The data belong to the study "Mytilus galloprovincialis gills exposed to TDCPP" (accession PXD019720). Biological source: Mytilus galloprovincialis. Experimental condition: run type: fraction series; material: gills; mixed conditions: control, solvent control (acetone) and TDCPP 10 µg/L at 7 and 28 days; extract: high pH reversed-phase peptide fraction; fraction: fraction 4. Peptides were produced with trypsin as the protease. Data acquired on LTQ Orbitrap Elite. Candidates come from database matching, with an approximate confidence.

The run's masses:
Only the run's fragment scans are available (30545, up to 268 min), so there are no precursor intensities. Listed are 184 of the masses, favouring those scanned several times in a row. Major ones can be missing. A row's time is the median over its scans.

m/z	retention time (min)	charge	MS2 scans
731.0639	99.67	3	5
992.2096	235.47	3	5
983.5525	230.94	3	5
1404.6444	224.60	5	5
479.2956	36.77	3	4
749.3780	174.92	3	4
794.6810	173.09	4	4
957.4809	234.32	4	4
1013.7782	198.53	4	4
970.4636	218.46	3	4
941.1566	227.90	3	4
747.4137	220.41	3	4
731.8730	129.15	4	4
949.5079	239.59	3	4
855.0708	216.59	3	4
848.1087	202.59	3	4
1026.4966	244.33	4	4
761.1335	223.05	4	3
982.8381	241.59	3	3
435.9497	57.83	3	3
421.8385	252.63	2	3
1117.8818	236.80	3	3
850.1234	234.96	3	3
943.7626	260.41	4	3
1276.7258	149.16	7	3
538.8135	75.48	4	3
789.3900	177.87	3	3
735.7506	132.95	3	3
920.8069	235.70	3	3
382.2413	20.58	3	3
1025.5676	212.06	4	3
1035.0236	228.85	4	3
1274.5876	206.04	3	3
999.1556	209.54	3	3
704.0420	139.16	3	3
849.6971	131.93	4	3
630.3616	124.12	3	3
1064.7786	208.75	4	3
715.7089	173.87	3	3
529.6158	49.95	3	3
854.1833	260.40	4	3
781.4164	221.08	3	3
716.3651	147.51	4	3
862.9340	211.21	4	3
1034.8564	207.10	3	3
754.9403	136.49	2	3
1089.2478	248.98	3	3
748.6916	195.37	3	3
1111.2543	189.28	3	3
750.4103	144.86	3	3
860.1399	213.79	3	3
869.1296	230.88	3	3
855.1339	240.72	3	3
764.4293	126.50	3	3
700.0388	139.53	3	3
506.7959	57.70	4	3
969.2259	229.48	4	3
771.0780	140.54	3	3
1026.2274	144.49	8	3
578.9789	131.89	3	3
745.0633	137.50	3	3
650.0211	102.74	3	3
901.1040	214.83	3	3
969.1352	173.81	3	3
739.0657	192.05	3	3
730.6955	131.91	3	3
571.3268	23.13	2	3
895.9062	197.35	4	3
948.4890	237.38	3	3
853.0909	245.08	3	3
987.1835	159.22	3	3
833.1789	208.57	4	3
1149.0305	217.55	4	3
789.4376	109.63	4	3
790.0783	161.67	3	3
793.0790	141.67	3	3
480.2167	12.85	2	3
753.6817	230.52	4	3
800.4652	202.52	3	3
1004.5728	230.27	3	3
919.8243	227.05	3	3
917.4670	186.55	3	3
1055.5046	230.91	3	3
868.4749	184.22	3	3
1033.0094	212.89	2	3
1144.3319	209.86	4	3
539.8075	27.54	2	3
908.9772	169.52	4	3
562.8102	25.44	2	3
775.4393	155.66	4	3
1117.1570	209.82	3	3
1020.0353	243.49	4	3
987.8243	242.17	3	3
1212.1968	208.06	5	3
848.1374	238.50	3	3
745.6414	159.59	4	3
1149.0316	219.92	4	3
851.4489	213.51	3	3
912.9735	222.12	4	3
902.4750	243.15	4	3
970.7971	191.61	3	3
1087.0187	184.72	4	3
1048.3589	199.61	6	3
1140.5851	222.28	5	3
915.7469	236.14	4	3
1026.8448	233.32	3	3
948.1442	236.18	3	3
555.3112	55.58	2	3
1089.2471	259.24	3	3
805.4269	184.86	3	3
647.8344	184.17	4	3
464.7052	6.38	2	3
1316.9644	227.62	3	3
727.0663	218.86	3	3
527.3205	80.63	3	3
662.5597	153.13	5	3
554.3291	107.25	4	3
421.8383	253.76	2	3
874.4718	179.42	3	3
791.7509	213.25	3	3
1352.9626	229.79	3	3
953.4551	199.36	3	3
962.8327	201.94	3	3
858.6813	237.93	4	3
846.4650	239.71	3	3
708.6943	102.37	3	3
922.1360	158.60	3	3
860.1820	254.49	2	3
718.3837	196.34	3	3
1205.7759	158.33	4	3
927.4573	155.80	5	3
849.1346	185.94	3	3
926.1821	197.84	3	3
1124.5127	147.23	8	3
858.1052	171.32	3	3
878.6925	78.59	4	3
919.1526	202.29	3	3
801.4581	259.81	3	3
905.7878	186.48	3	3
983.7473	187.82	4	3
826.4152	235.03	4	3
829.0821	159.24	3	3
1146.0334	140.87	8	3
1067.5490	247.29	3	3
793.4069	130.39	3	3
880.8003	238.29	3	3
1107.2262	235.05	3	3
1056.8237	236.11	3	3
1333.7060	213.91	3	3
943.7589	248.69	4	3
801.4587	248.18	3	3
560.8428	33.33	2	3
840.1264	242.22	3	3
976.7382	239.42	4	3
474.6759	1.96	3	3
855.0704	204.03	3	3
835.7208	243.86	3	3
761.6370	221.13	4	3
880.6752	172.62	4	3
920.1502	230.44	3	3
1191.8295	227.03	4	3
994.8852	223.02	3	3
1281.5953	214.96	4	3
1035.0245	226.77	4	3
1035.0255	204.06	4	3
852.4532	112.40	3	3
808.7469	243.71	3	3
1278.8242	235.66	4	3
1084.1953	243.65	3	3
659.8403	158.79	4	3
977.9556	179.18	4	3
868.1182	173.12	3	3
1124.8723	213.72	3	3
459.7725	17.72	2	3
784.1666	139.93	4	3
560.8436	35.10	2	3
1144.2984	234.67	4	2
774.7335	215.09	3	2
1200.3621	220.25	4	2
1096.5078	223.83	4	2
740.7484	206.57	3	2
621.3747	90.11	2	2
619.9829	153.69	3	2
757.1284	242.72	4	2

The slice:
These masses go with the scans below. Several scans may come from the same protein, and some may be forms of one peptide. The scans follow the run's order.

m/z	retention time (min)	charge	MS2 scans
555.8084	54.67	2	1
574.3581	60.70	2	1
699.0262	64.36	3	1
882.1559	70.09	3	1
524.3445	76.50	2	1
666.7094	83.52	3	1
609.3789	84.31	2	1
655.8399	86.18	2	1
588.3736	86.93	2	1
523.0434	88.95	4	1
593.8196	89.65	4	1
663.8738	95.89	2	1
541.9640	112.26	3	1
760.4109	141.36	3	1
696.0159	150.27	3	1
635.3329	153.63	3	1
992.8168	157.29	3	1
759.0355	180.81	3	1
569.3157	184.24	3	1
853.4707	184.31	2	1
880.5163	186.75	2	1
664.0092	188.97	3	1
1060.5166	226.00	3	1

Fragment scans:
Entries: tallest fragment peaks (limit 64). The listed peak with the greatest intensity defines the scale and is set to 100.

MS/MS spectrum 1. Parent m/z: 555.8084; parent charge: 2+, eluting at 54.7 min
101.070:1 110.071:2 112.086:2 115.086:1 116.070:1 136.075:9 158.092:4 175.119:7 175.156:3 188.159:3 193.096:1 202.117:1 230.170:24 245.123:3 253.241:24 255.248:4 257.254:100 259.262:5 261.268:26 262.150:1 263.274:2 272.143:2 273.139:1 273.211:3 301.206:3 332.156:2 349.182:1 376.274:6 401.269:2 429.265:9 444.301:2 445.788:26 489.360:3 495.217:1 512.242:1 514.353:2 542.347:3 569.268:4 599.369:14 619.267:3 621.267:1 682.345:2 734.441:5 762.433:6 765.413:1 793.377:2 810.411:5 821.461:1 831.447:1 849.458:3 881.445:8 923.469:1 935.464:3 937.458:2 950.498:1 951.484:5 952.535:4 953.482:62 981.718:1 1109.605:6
Proposed peptide: (tmt)-AQLGYSSR [0.99]
Explained peaks: 101.070: imm Q; 112.086: imm R-NH3; 136.075: imm Y; 158.092: y1-NH3; 175.119: y1; 230.170: intact tag; 245.123: y2-NH3; 262.150: y2; 273.211: a1; 301.206: b1; 332.156: y3-NH3; 349.182: y3; 401.269: a2; 429.265: b2; 495.217: y4-NH3; 512.242: y4; 514.353: a3; 542.347: b3; 569.268: y5; 599.369: b4; 682.345: y6; 734.441: a5; 762.433: b5; 793.377: y7-NH3; 810.411: y7; 831.447: b6-H2O; 849.458: b6

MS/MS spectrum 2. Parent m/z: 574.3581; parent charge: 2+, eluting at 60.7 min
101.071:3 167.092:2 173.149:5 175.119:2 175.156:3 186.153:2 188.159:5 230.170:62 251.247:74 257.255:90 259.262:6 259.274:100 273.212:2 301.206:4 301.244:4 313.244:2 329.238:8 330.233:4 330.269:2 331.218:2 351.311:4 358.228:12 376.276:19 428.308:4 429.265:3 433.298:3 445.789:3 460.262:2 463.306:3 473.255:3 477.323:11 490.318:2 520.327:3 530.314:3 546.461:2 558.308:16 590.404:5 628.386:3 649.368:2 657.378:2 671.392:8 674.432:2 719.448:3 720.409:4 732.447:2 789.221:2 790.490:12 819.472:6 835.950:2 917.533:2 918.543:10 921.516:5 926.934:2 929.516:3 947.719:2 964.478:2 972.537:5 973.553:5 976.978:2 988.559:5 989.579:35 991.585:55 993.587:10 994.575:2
Proposed peptide: (tmt)-VVAESGK(tmt) [0.90]
Explained peaks: 230.170: intact tag; 301.244: a1; 329.238: b1; 376.276: y1; 428.308: b2; 433.298: y2; 520.327: y3; 628.386: b4; 649.368: y4; 720.409: y5; 819.472: y6

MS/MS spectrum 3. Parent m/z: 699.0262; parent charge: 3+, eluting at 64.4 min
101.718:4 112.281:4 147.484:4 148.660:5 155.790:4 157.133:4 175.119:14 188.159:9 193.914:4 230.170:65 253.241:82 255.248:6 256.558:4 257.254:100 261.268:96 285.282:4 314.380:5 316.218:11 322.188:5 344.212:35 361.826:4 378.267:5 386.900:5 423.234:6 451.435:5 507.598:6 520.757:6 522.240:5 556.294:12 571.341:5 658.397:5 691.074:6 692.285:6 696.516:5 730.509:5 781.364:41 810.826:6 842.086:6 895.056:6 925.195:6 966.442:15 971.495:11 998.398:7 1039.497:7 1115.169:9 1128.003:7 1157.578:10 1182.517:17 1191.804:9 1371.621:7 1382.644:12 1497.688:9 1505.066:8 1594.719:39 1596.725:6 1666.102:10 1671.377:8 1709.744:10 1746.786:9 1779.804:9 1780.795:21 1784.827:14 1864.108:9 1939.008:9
Proposed peptide: (tmt)-NPDK(tmt)SEGQPTC(cam)TFR [0.99]
Explained peaks: 175.119: y1; 230.170: intact tag; 316.218: a1; 322.188: y2; 344.212: b1; 423.234: y3; 556.294: b3; 781.364: y6; 966.442: y8; 1182.517: y10

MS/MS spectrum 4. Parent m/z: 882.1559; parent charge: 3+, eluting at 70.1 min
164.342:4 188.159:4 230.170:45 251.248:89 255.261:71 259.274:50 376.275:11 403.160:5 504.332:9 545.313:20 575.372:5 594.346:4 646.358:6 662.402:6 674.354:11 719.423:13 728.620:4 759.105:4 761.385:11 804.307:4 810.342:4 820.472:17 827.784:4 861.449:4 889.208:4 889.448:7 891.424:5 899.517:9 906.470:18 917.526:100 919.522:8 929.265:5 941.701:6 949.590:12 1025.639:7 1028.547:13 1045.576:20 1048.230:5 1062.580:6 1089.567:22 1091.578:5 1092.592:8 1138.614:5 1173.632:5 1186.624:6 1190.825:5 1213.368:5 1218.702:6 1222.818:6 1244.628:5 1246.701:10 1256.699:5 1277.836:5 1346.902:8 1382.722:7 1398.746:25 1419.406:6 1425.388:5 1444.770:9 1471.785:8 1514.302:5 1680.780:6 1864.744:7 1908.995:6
Proposed peptide: unknown

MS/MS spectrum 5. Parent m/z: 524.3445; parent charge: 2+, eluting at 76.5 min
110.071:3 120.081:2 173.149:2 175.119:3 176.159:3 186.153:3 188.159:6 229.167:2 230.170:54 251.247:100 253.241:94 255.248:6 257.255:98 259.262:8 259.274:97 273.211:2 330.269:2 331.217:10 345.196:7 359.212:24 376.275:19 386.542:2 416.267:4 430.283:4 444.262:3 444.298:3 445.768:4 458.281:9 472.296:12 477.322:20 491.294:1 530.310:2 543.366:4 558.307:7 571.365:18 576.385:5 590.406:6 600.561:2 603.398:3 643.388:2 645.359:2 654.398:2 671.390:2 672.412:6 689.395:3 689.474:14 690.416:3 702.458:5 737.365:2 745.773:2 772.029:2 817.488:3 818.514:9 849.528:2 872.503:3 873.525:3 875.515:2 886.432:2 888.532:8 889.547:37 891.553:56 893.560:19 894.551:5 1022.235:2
Proposed peptide: no peptide assigned

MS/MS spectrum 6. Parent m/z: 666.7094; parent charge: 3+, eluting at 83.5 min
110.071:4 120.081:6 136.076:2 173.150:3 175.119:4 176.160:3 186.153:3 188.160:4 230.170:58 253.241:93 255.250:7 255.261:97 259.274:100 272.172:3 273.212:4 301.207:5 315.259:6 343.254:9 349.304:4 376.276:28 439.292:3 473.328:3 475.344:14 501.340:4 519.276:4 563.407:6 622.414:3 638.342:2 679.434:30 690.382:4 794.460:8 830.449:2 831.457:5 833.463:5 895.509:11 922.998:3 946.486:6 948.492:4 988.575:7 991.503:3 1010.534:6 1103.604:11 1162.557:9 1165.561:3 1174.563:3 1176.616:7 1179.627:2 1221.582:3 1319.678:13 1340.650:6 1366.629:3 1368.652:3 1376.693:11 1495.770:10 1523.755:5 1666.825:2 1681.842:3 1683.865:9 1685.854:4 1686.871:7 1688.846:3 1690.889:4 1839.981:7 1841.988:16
Proposed peptide: (tmt)-AK(tmt)TNDDTDGFVK(tmt) [0.99]
Explained peaks: 120.081: imm F; 230.170: intact tag; 273.212: a1; 301.207: b1; 376.276: y1; 475.344: y2; 622.414: y3; 679.434: y4; 794.460: y5; 895.509: y6; 988.575: b5; 1010.534: y7; 1103.604: b6; 1221.582: y9-H2O; 1319.678: b8; 1340.650: y10; 1376.693: b9

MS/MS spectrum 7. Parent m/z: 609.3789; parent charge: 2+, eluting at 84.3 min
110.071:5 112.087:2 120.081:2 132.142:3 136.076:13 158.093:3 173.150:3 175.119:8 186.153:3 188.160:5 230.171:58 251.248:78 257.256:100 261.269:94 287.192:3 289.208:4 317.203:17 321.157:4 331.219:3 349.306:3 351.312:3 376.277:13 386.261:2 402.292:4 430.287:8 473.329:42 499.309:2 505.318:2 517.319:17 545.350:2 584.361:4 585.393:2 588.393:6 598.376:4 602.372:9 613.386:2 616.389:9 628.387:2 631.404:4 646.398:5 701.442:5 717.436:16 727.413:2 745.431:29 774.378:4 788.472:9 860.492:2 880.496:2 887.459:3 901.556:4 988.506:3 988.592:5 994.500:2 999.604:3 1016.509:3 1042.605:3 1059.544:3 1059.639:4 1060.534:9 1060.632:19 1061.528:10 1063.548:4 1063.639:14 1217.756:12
Proposed peptide: (tmt)-SISVEPK(tmt) [0.99]
Explained peaks: 230.171: intact tag; 289.208: a1; 317.203: b1; 376.277: y1; 402.292: a2; 430.287: b2; 473.329: y2; 499.309: b3-H2O; 517.319: b3; 584.361: y3-H2O; 588.393: a4; 598.376: b4-H2O; 602.372: y3; 616.389: b4; 701.442: y4; 717.436: a5; 727.413: b5-H2O; 745.431: b5; 788.472: y5; 901.556: y6; 1217.756: precursor

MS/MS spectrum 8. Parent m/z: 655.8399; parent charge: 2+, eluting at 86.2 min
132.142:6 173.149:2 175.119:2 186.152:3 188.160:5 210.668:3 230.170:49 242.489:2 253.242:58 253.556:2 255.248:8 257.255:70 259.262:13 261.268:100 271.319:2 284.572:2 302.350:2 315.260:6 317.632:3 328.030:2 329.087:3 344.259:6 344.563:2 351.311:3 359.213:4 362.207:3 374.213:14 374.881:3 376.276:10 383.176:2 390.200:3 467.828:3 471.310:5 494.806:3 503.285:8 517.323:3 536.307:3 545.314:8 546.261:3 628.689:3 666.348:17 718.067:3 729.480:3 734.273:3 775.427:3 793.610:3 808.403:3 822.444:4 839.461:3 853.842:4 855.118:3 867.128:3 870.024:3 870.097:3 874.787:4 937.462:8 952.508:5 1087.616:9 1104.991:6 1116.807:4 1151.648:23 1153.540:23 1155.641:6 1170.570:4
Proposed peptide: (tmt)-C(cam)LYVGDAAGR [0.90]
Explained peaks: 175.119: y1; 230.170: intact tag; 362.207: a1; 374.213: y4; 390.200: b1; 503.285: b2; 546.261: y6; 666.348: b3; 808.403: y8; 822.444: b5; 937.462: b6

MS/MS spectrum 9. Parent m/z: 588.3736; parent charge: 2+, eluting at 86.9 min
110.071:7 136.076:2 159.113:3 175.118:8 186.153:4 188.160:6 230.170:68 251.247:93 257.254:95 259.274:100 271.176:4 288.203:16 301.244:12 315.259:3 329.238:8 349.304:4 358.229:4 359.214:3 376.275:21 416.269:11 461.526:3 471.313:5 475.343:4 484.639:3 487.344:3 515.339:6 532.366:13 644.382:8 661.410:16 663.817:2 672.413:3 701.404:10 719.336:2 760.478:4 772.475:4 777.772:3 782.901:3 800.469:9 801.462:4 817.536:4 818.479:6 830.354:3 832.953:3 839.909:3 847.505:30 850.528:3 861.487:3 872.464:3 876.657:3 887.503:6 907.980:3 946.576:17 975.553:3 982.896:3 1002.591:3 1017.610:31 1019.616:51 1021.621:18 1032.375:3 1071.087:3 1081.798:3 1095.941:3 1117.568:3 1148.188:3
Proposed peptide: (tmt)-VSVEGVK(tmt) [0.99]
Explained peaks: 230.170: intact tag; 301.244: a1; 329.238: b1; 376.275: y1; 416.269: b2; 475.343: y2; 487.344: a3; 515.339: b3; 532.366: y3; 644.382: b4; 661.410: y4; 701.404: b5; 760.478: y5; 772.475: a6; 800.469: b6; 847.505: y6

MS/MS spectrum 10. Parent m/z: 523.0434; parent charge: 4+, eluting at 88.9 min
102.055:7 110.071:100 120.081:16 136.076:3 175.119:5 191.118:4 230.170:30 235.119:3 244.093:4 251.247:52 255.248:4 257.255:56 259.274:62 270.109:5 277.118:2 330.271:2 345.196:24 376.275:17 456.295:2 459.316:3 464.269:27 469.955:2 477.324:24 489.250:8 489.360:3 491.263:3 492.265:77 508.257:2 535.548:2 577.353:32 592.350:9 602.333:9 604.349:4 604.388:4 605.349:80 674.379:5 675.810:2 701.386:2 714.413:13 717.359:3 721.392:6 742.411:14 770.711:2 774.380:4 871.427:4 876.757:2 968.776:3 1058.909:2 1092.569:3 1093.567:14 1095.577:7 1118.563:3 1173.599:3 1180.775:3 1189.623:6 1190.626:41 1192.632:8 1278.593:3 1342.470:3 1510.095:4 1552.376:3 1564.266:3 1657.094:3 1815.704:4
Proposed peptide: (tmt)-DFLHPGDK(tmt)EDTK(tmt) [0.99]
Explained peaks: 102.055: imm E; 110.071: imm H; 120.081: imm F; 230.170: intact tag; 235.119: int. HP; 270.109: int. PGD; 345.196: b1; 376.275: y1; 459.316: y2-H2O; 464.269: a2; 477.324: y2; 492.265: b2; 577.353: a3; 592.350: y3; 602.333: int. DK(tmt)E; 605.349: b3; 674.379: y8(2+); 714.413: a4; 717.359: int. DK(tmt)ED; 721.392: y4; 742.411: b4

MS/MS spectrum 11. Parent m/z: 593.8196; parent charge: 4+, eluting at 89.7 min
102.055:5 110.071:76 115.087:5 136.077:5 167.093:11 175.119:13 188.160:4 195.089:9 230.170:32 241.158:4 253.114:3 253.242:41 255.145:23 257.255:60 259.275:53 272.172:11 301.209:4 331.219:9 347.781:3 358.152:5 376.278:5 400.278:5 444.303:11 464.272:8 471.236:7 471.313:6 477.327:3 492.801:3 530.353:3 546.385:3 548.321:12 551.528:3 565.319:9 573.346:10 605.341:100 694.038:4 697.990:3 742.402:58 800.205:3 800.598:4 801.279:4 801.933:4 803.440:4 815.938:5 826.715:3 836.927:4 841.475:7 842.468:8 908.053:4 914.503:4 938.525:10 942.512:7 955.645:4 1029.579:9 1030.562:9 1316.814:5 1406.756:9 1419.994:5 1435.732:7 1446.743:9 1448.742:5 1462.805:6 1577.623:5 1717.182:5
Proposed peptide: (tmt)-TIETERPYNTPVHGYIPR [0.99]
Explained peaks: 102.055: imm E; 110.071: imm H; 136.077: imm Y; 167.093: int. HG-CO; 175.119: y1; 195.089: int. HG; 230.170: intact tag; 255.145: y2-NH3; 272.172: y2; 331.219: b1; 358.152: int. HGY; 444.303: b2; 471.236: int. HGYI; 548.321: y4; 573.346: b3; 605.341: y5; 742.402: y6; 803.440: b5; 815.938: b12(2+); 841.475: y7; 938.525: y8; 942.512: b6-NH3

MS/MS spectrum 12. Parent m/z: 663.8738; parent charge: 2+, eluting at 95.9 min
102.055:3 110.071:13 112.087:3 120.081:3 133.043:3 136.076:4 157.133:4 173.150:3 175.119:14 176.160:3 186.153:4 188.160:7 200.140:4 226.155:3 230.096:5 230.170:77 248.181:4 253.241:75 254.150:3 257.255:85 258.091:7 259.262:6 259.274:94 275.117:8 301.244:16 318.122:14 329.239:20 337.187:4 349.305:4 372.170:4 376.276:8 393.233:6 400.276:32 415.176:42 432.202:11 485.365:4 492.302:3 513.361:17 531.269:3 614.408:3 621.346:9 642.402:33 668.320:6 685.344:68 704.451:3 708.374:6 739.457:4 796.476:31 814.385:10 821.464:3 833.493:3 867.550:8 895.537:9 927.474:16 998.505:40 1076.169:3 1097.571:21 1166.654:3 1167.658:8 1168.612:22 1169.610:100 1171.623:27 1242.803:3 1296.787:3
Proposed peptide: (tmt)-VAIEPGVPC(cam)R [0.99]
Explained peaks: 102.055: imm E; 112.087: imm R-NH3; 133.043: imm C(cam); 175.119: y1; 230.170: intact tag; 254.150: int. PGV; 301.244: a1; 318.122: y2-NH3; 329.239: b1; 400.276: b2; 415.176: y3-NH3; 432.202: y3; 485.365: a3; 513.361: b3; 531.269: y4; 614.408: a4; 642.402: b4; 668.320: y6-NH3; 685.344: y6; 739.457: b5; 796.476: b6; 814.385: y7; 867.550: a7; 895.537: b7; 927.474: y8; 998.505: y9

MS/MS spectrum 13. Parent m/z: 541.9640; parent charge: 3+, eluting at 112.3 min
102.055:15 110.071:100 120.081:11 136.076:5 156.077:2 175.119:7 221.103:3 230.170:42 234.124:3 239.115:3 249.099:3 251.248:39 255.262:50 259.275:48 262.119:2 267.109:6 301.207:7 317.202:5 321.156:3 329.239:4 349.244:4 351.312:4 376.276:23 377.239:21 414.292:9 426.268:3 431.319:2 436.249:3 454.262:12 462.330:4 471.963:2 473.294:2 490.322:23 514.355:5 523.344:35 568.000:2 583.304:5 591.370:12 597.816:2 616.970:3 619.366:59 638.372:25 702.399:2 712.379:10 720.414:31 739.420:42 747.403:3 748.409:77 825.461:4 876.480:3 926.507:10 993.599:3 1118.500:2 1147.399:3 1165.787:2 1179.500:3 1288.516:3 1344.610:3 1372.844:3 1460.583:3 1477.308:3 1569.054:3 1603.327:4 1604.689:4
Proposed peptide: (tmt)-FLEEHTDFK(tmt) [0.99]
Explained peaks: 102.055: imm E; 110.071: imm H; 120.081: imm F; 221.103: int. HT-H2O; 230.170: intact tag; 239.115: int. HT; 249.099: int. EH-H2O; 267.109: int. EH; 349.244: a1; 376.276: y1; 377.239: b1; 462.330: a2; 490.322: b2; 523.344: y2; 591.370: a3; 619.366: b3; 638.372: y3; 720.414: a4; 739.420: y4; 748.409: b4; 876.480: y5

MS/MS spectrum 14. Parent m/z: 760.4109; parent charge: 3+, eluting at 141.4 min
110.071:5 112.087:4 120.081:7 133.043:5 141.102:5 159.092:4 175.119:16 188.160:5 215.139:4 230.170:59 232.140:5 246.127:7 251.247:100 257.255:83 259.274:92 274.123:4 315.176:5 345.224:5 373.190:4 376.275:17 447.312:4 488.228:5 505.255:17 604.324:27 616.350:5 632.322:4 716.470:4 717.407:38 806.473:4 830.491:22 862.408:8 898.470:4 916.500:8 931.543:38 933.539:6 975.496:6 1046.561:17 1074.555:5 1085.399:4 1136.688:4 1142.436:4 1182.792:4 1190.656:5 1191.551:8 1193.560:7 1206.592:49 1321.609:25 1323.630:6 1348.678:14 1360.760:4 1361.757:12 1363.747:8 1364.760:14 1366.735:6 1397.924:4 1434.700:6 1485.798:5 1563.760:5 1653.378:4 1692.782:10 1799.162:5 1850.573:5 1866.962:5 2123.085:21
Proposed peptide: (tmt)-K(tmt)EEIDC(cam)DTLLVC(cam)IGR [0.99]
Explained peaks: 112.087: imm R-NH3; 133.043: imm C(cam); 175.119: y1; 230.170: intact tag; 232.140: y2; 345.224: y3; 373.190: int. LVC(cam); 488.228: y4-NH3; 505.255: y4; 604.324: y5; 716.470: b2; 717.407: y6; 830.491: y7; 931.543: y8; 1046.561: y9; 1206.592: y10; 1321.609: y11; 1348.678: b7; 1434.700: y12; 1563.760: y13; 1692.782: y14

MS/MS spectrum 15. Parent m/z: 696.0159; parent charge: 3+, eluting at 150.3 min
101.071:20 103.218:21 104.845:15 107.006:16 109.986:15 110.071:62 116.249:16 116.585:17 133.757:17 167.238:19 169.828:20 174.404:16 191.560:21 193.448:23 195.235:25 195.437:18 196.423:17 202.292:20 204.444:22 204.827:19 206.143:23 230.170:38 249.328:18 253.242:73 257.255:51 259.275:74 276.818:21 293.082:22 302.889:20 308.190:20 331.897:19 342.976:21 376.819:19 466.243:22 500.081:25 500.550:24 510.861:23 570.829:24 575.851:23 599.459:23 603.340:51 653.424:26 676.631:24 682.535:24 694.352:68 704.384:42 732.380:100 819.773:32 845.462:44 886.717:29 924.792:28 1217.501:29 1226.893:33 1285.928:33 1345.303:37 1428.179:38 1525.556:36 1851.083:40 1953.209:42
Proposed peptide: no peptide assigned
Seems to contain ions of: (tmt)-LMEEIPNSHILDQYR (3+), giving 466.243: y3; 603.340: b3; 694.352: y5; 732.380: b4; 845.462: b5

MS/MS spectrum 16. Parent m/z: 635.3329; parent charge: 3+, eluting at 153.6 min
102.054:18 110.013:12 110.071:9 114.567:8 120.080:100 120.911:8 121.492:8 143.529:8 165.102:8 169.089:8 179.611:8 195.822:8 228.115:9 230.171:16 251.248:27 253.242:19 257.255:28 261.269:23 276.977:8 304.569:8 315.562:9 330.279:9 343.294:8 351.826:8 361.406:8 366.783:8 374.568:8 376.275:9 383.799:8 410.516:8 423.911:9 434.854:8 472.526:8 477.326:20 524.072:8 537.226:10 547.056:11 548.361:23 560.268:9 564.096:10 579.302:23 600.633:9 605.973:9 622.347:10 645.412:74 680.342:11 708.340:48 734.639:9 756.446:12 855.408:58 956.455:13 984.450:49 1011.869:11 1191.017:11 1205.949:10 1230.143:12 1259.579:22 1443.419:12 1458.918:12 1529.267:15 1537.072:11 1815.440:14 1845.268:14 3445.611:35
Proposed peptide: (tmt)-FSDEFEFQPATK(tmt) [0.99]
Explained peaks: 102.054: imm E; 120.080: imm F; 230.171: intact tag; 376.275: y1; 477.326: y2; 548.361: y3; 579.302: b3; 645.412: y4; 680.342: a4; 708.340: b4; 756.446: y5-NH3; 855.408: b5; 956.455: a6; 984.450: b6; 1259.579: b8

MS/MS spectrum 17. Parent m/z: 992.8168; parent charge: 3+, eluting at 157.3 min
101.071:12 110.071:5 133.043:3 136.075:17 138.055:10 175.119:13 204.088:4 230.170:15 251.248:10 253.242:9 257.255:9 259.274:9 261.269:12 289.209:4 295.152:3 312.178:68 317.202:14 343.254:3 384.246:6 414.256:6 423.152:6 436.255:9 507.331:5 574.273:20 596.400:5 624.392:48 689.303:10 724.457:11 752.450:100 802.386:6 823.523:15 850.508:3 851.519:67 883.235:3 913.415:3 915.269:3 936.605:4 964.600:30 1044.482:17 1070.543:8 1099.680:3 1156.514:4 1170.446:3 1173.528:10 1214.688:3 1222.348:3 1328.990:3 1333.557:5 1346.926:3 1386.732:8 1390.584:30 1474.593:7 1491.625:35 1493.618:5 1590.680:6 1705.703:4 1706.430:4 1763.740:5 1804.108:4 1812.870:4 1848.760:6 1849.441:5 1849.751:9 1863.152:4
Proposed peptide: (tmt)-SPPLQVIYSGDVTGC(cam)ENQLDFDHR [0.99]
Explained peaks: 101.071: imm Q; 110.071: imm H; 133.043: imm C(cam); 136.075: imm Y; 175.119: y1; 230.170: intact tag; 289.209: a1; 295.152: y2-NH3; 312.178: y2; 317.202: b1; 414.256: b2; 423.152: int. YSGD; 436.255: int. PPLQ; 574.273: y4; 596.400: a4; 624.392: b4; 689.303: y5; 724.457: a5; 752.450: b5; 802.386: y6; 823.523: a6; 851.519: b6; 913.415: y7-NH3; 936.605: a7; 964.600: b7; 1044.482: y8; 1156.514: y9-NH3; 1173.528: y9; 1214.688: b9; 1333.557: y10; 1386.732: b11; 1390.584: y11; 1474.593: y12-NH3; 1491.625: y12; 1590.680: y13; 1705.703: y14

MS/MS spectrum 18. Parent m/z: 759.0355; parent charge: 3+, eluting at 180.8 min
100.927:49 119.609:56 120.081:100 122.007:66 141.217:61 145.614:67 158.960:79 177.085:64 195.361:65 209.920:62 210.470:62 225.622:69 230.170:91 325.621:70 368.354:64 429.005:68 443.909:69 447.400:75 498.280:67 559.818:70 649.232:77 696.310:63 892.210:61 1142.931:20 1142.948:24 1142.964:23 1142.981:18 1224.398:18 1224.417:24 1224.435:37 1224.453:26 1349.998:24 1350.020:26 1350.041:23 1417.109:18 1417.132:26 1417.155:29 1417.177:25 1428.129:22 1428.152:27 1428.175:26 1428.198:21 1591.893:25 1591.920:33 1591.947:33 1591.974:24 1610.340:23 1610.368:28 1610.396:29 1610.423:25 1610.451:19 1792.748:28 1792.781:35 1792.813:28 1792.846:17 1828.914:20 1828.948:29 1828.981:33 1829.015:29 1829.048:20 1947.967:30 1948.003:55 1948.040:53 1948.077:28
Proposed peptide: unknown

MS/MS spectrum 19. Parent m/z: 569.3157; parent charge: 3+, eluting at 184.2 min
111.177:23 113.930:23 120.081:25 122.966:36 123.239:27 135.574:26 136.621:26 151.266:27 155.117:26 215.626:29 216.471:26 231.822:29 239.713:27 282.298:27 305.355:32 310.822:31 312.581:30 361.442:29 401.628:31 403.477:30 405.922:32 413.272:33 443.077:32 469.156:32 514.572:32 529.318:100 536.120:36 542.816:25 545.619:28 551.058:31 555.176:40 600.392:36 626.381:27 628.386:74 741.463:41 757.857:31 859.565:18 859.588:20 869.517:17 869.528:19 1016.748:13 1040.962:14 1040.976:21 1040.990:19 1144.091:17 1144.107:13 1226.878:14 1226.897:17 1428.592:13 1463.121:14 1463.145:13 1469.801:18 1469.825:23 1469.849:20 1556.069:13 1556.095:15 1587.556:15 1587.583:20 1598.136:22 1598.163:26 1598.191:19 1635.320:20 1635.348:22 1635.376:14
Proposed peptide: (tmt)-GIEVIQFIEEGSR [0.85]
Explained peaks: 120.081: imm F; 529.318: b3; 600.392: a4; 628.386: b4; 741.463: b5; 869.528: b6

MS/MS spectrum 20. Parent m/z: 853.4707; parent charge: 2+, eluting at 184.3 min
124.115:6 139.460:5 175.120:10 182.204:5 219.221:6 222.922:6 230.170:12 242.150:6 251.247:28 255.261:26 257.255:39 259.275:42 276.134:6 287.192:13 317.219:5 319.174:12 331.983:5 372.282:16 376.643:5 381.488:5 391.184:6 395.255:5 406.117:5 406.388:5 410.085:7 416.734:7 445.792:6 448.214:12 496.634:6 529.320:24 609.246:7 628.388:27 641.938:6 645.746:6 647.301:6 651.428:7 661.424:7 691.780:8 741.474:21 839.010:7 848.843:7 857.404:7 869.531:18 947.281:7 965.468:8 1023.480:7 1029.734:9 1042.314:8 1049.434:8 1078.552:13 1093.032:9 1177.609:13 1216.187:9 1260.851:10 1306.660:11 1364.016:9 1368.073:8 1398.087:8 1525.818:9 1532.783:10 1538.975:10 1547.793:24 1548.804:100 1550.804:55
Same neutral mass as scan 19, in a different charge state and at about the same time. The peaks in common include scan 19's b3, b4, b5 and b6.
Proposed peptide: (tmt)-GIEVIQFIEEGSR [0.99]
Explained peaks: 175.120: y1; 230.170: intact tag; 287.192: b1; 319.174: y3; 372.282: a2; 448.214: y4; 529.320: b3; 628.388: b4; 741.474: b5; 869.531: b6; 965.468: y8; 1078.552: y9; 1177.609: y10; 1306.660: y11

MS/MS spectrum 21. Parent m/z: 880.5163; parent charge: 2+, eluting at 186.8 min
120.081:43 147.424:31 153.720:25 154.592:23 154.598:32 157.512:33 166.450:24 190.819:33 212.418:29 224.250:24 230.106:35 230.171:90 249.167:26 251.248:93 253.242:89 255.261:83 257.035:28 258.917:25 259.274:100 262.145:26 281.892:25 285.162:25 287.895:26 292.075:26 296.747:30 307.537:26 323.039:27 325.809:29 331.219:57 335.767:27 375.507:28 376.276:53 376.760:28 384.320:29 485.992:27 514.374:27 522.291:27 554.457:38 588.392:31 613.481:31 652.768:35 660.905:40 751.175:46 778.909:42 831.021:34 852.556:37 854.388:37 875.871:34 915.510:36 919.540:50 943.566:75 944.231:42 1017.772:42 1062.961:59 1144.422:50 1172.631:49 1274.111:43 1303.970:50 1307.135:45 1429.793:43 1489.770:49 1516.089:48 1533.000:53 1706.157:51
Proposed peptide: unassigned

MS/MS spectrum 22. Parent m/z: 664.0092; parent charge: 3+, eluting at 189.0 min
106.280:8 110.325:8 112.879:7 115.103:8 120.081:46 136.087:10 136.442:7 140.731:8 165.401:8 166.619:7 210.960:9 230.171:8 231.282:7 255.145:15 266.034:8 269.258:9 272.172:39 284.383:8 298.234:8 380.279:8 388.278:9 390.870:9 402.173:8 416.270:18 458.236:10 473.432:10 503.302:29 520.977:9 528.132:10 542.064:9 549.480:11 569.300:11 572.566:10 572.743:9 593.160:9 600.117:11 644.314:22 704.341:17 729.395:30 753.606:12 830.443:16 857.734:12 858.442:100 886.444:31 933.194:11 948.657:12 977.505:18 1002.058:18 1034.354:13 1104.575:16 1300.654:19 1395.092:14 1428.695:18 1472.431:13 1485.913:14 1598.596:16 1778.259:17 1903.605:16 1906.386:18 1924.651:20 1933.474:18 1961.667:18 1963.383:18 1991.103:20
Proposed peptide: (tmt)-SVSPEEFVIEWGEPR [0.99]
Explained peaks: 120.081: imm F; 230.171: intact tag; 255.145: y2-NH3; 272.172: y2; 388.278: a2; 416.270: b2; 458.236: y4; 503.302: b3; 644.314: y5; 729.395: b5; 830.443: a6; 858.442: b6; 886.444: y7; 1104.575: b8

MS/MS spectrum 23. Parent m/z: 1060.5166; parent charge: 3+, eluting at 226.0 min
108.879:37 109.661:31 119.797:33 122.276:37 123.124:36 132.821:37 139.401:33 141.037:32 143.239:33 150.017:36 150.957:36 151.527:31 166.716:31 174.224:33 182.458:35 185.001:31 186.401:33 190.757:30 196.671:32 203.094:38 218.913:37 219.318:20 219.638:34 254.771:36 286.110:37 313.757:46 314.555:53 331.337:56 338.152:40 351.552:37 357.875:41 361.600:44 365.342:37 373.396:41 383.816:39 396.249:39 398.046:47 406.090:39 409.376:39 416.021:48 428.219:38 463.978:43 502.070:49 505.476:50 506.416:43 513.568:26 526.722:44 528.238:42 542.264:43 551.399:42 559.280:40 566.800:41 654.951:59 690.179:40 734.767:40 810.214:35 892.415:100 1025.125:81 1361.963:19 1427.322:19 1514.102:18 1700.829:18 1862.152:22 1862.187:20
Proposed peptide: unknown

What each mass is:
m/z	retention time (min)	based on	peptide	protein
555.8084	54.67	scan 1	(tmt)-AQLGYSSR	H-type lectin domain-containing protein (A0A8B6FPI5)
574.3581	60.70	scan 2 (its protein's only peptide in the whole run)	(tmt)-VVAESGK(tmt)	Neuronal cell adhesion molecule (A0A8B6CI58) (rests on one peptide)
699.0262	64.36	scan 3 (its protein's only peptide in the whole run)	(tmt)-NPDK(tmt)SEGQPTC(cam)TFR	Uncharacterized protein (A0A8B6CI94) (rests on one peptide)
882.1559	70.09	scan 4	not assigned	-
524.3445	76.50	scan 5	not assigned	-
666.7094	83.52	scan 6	(tmt)-AK(tmt)TNDDTDGFVK(tmt)	Dihydrolipoyl dehydrogenase (A0A8B6DQH5)
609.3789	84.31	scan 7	(tmt)-SISVEPK(tmt)	Tyrosine-protein kinase (A0A8B6DJV8)
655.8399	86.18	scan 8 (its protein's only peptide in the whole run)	(tmt)-C(cam)LYVGDAAGR	Bifunctional polynucleotide phosphatase/kinase (A0A8B6GZQ1) (rests on one peptide)
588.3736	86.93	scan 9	(tmt)-VSVEGVK(tmt)	Dihydrolipoyl dehydrogenase (A0A8B6DQH5)
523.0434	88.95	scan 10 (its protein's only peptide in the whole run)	(tmt)-DFLHPGDK(tmt)EDTK(tmt)	Solute carrier family 66 member 2 (A0A8B6E042) (rests on one peptide)
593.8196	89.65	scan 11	(tmt)-TIETERPYNTPVHGYIPR	Uncharacterized protein (A0A8B6CSX2)
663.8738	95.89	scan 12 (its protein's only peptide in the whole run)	(tmt)-VAIEPGVPC(cam)R	Sorbitol dehydrogenase (A0A8B6C0Z1) (rests on one peptide)
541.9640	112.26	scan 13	(tmt)-FLEEHTDFK(tmt)	EF-hand domain-containing protein (A0A8B6GHX8)
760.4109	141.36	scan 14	(tmt)-K(tmt)EEIDC(cam)DTLLVC(cam)IGR	Dihydrolipoyl dehydrogenase (A0A8B6DQH5)
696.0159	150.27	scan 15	not assigned	-
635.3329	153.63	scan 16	(tmt)-FSDEFEFQPATK(tmt)	Arsenite methyltransferase (A0A8B6F131)
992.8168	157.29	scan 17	(tmt)-SPPLQVIYSGDVTGC(cam)ENQLDFDHR	a variant or close relative of Arsenite methyltransferase (A0A8B6F131)
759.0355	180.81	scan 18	not assigned	-
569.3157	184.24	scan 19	(tmt)-GIEVIQFIEEGSR	Tyrosine-protein kinase (A0A8B6DJV8)
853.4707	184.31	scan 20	(tmt)-GIEVIQFIEEGSR	Tyrosine-protein kinase (A0A8B6DJV8)
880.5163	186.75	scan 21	not assigned	-
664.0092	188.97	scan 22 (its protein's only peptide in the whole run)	(tmt)-SVSPEEFVIEWGEPR	Fibronectin type-III domain-containing protein (A0A8B6G0F8) (rests on one peptide)
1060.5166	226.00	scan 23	not assigned	-

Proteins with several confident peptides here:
- Scans 6, 9 and 14: 3 peptides of Dihydrolipoyl dehydrogenase (MGAL_10B044191, A0A8B6DQH5). These scans cover residues 286-292, 296-310 and 424-435 of its 504 residues.
- Scans 7, 19 and 20: 2 peptides of Tyrosine-protein kinase (MGAL_10B023883, A0A8B6DJV8). These scans cover residues 194-200 and 438-450 of its 511 residues.
- Scans 16 and 17: 2 peptides of Arsenite methyltransferase (MGAL_10B025177, A0A8B6F131) or of its close relatives.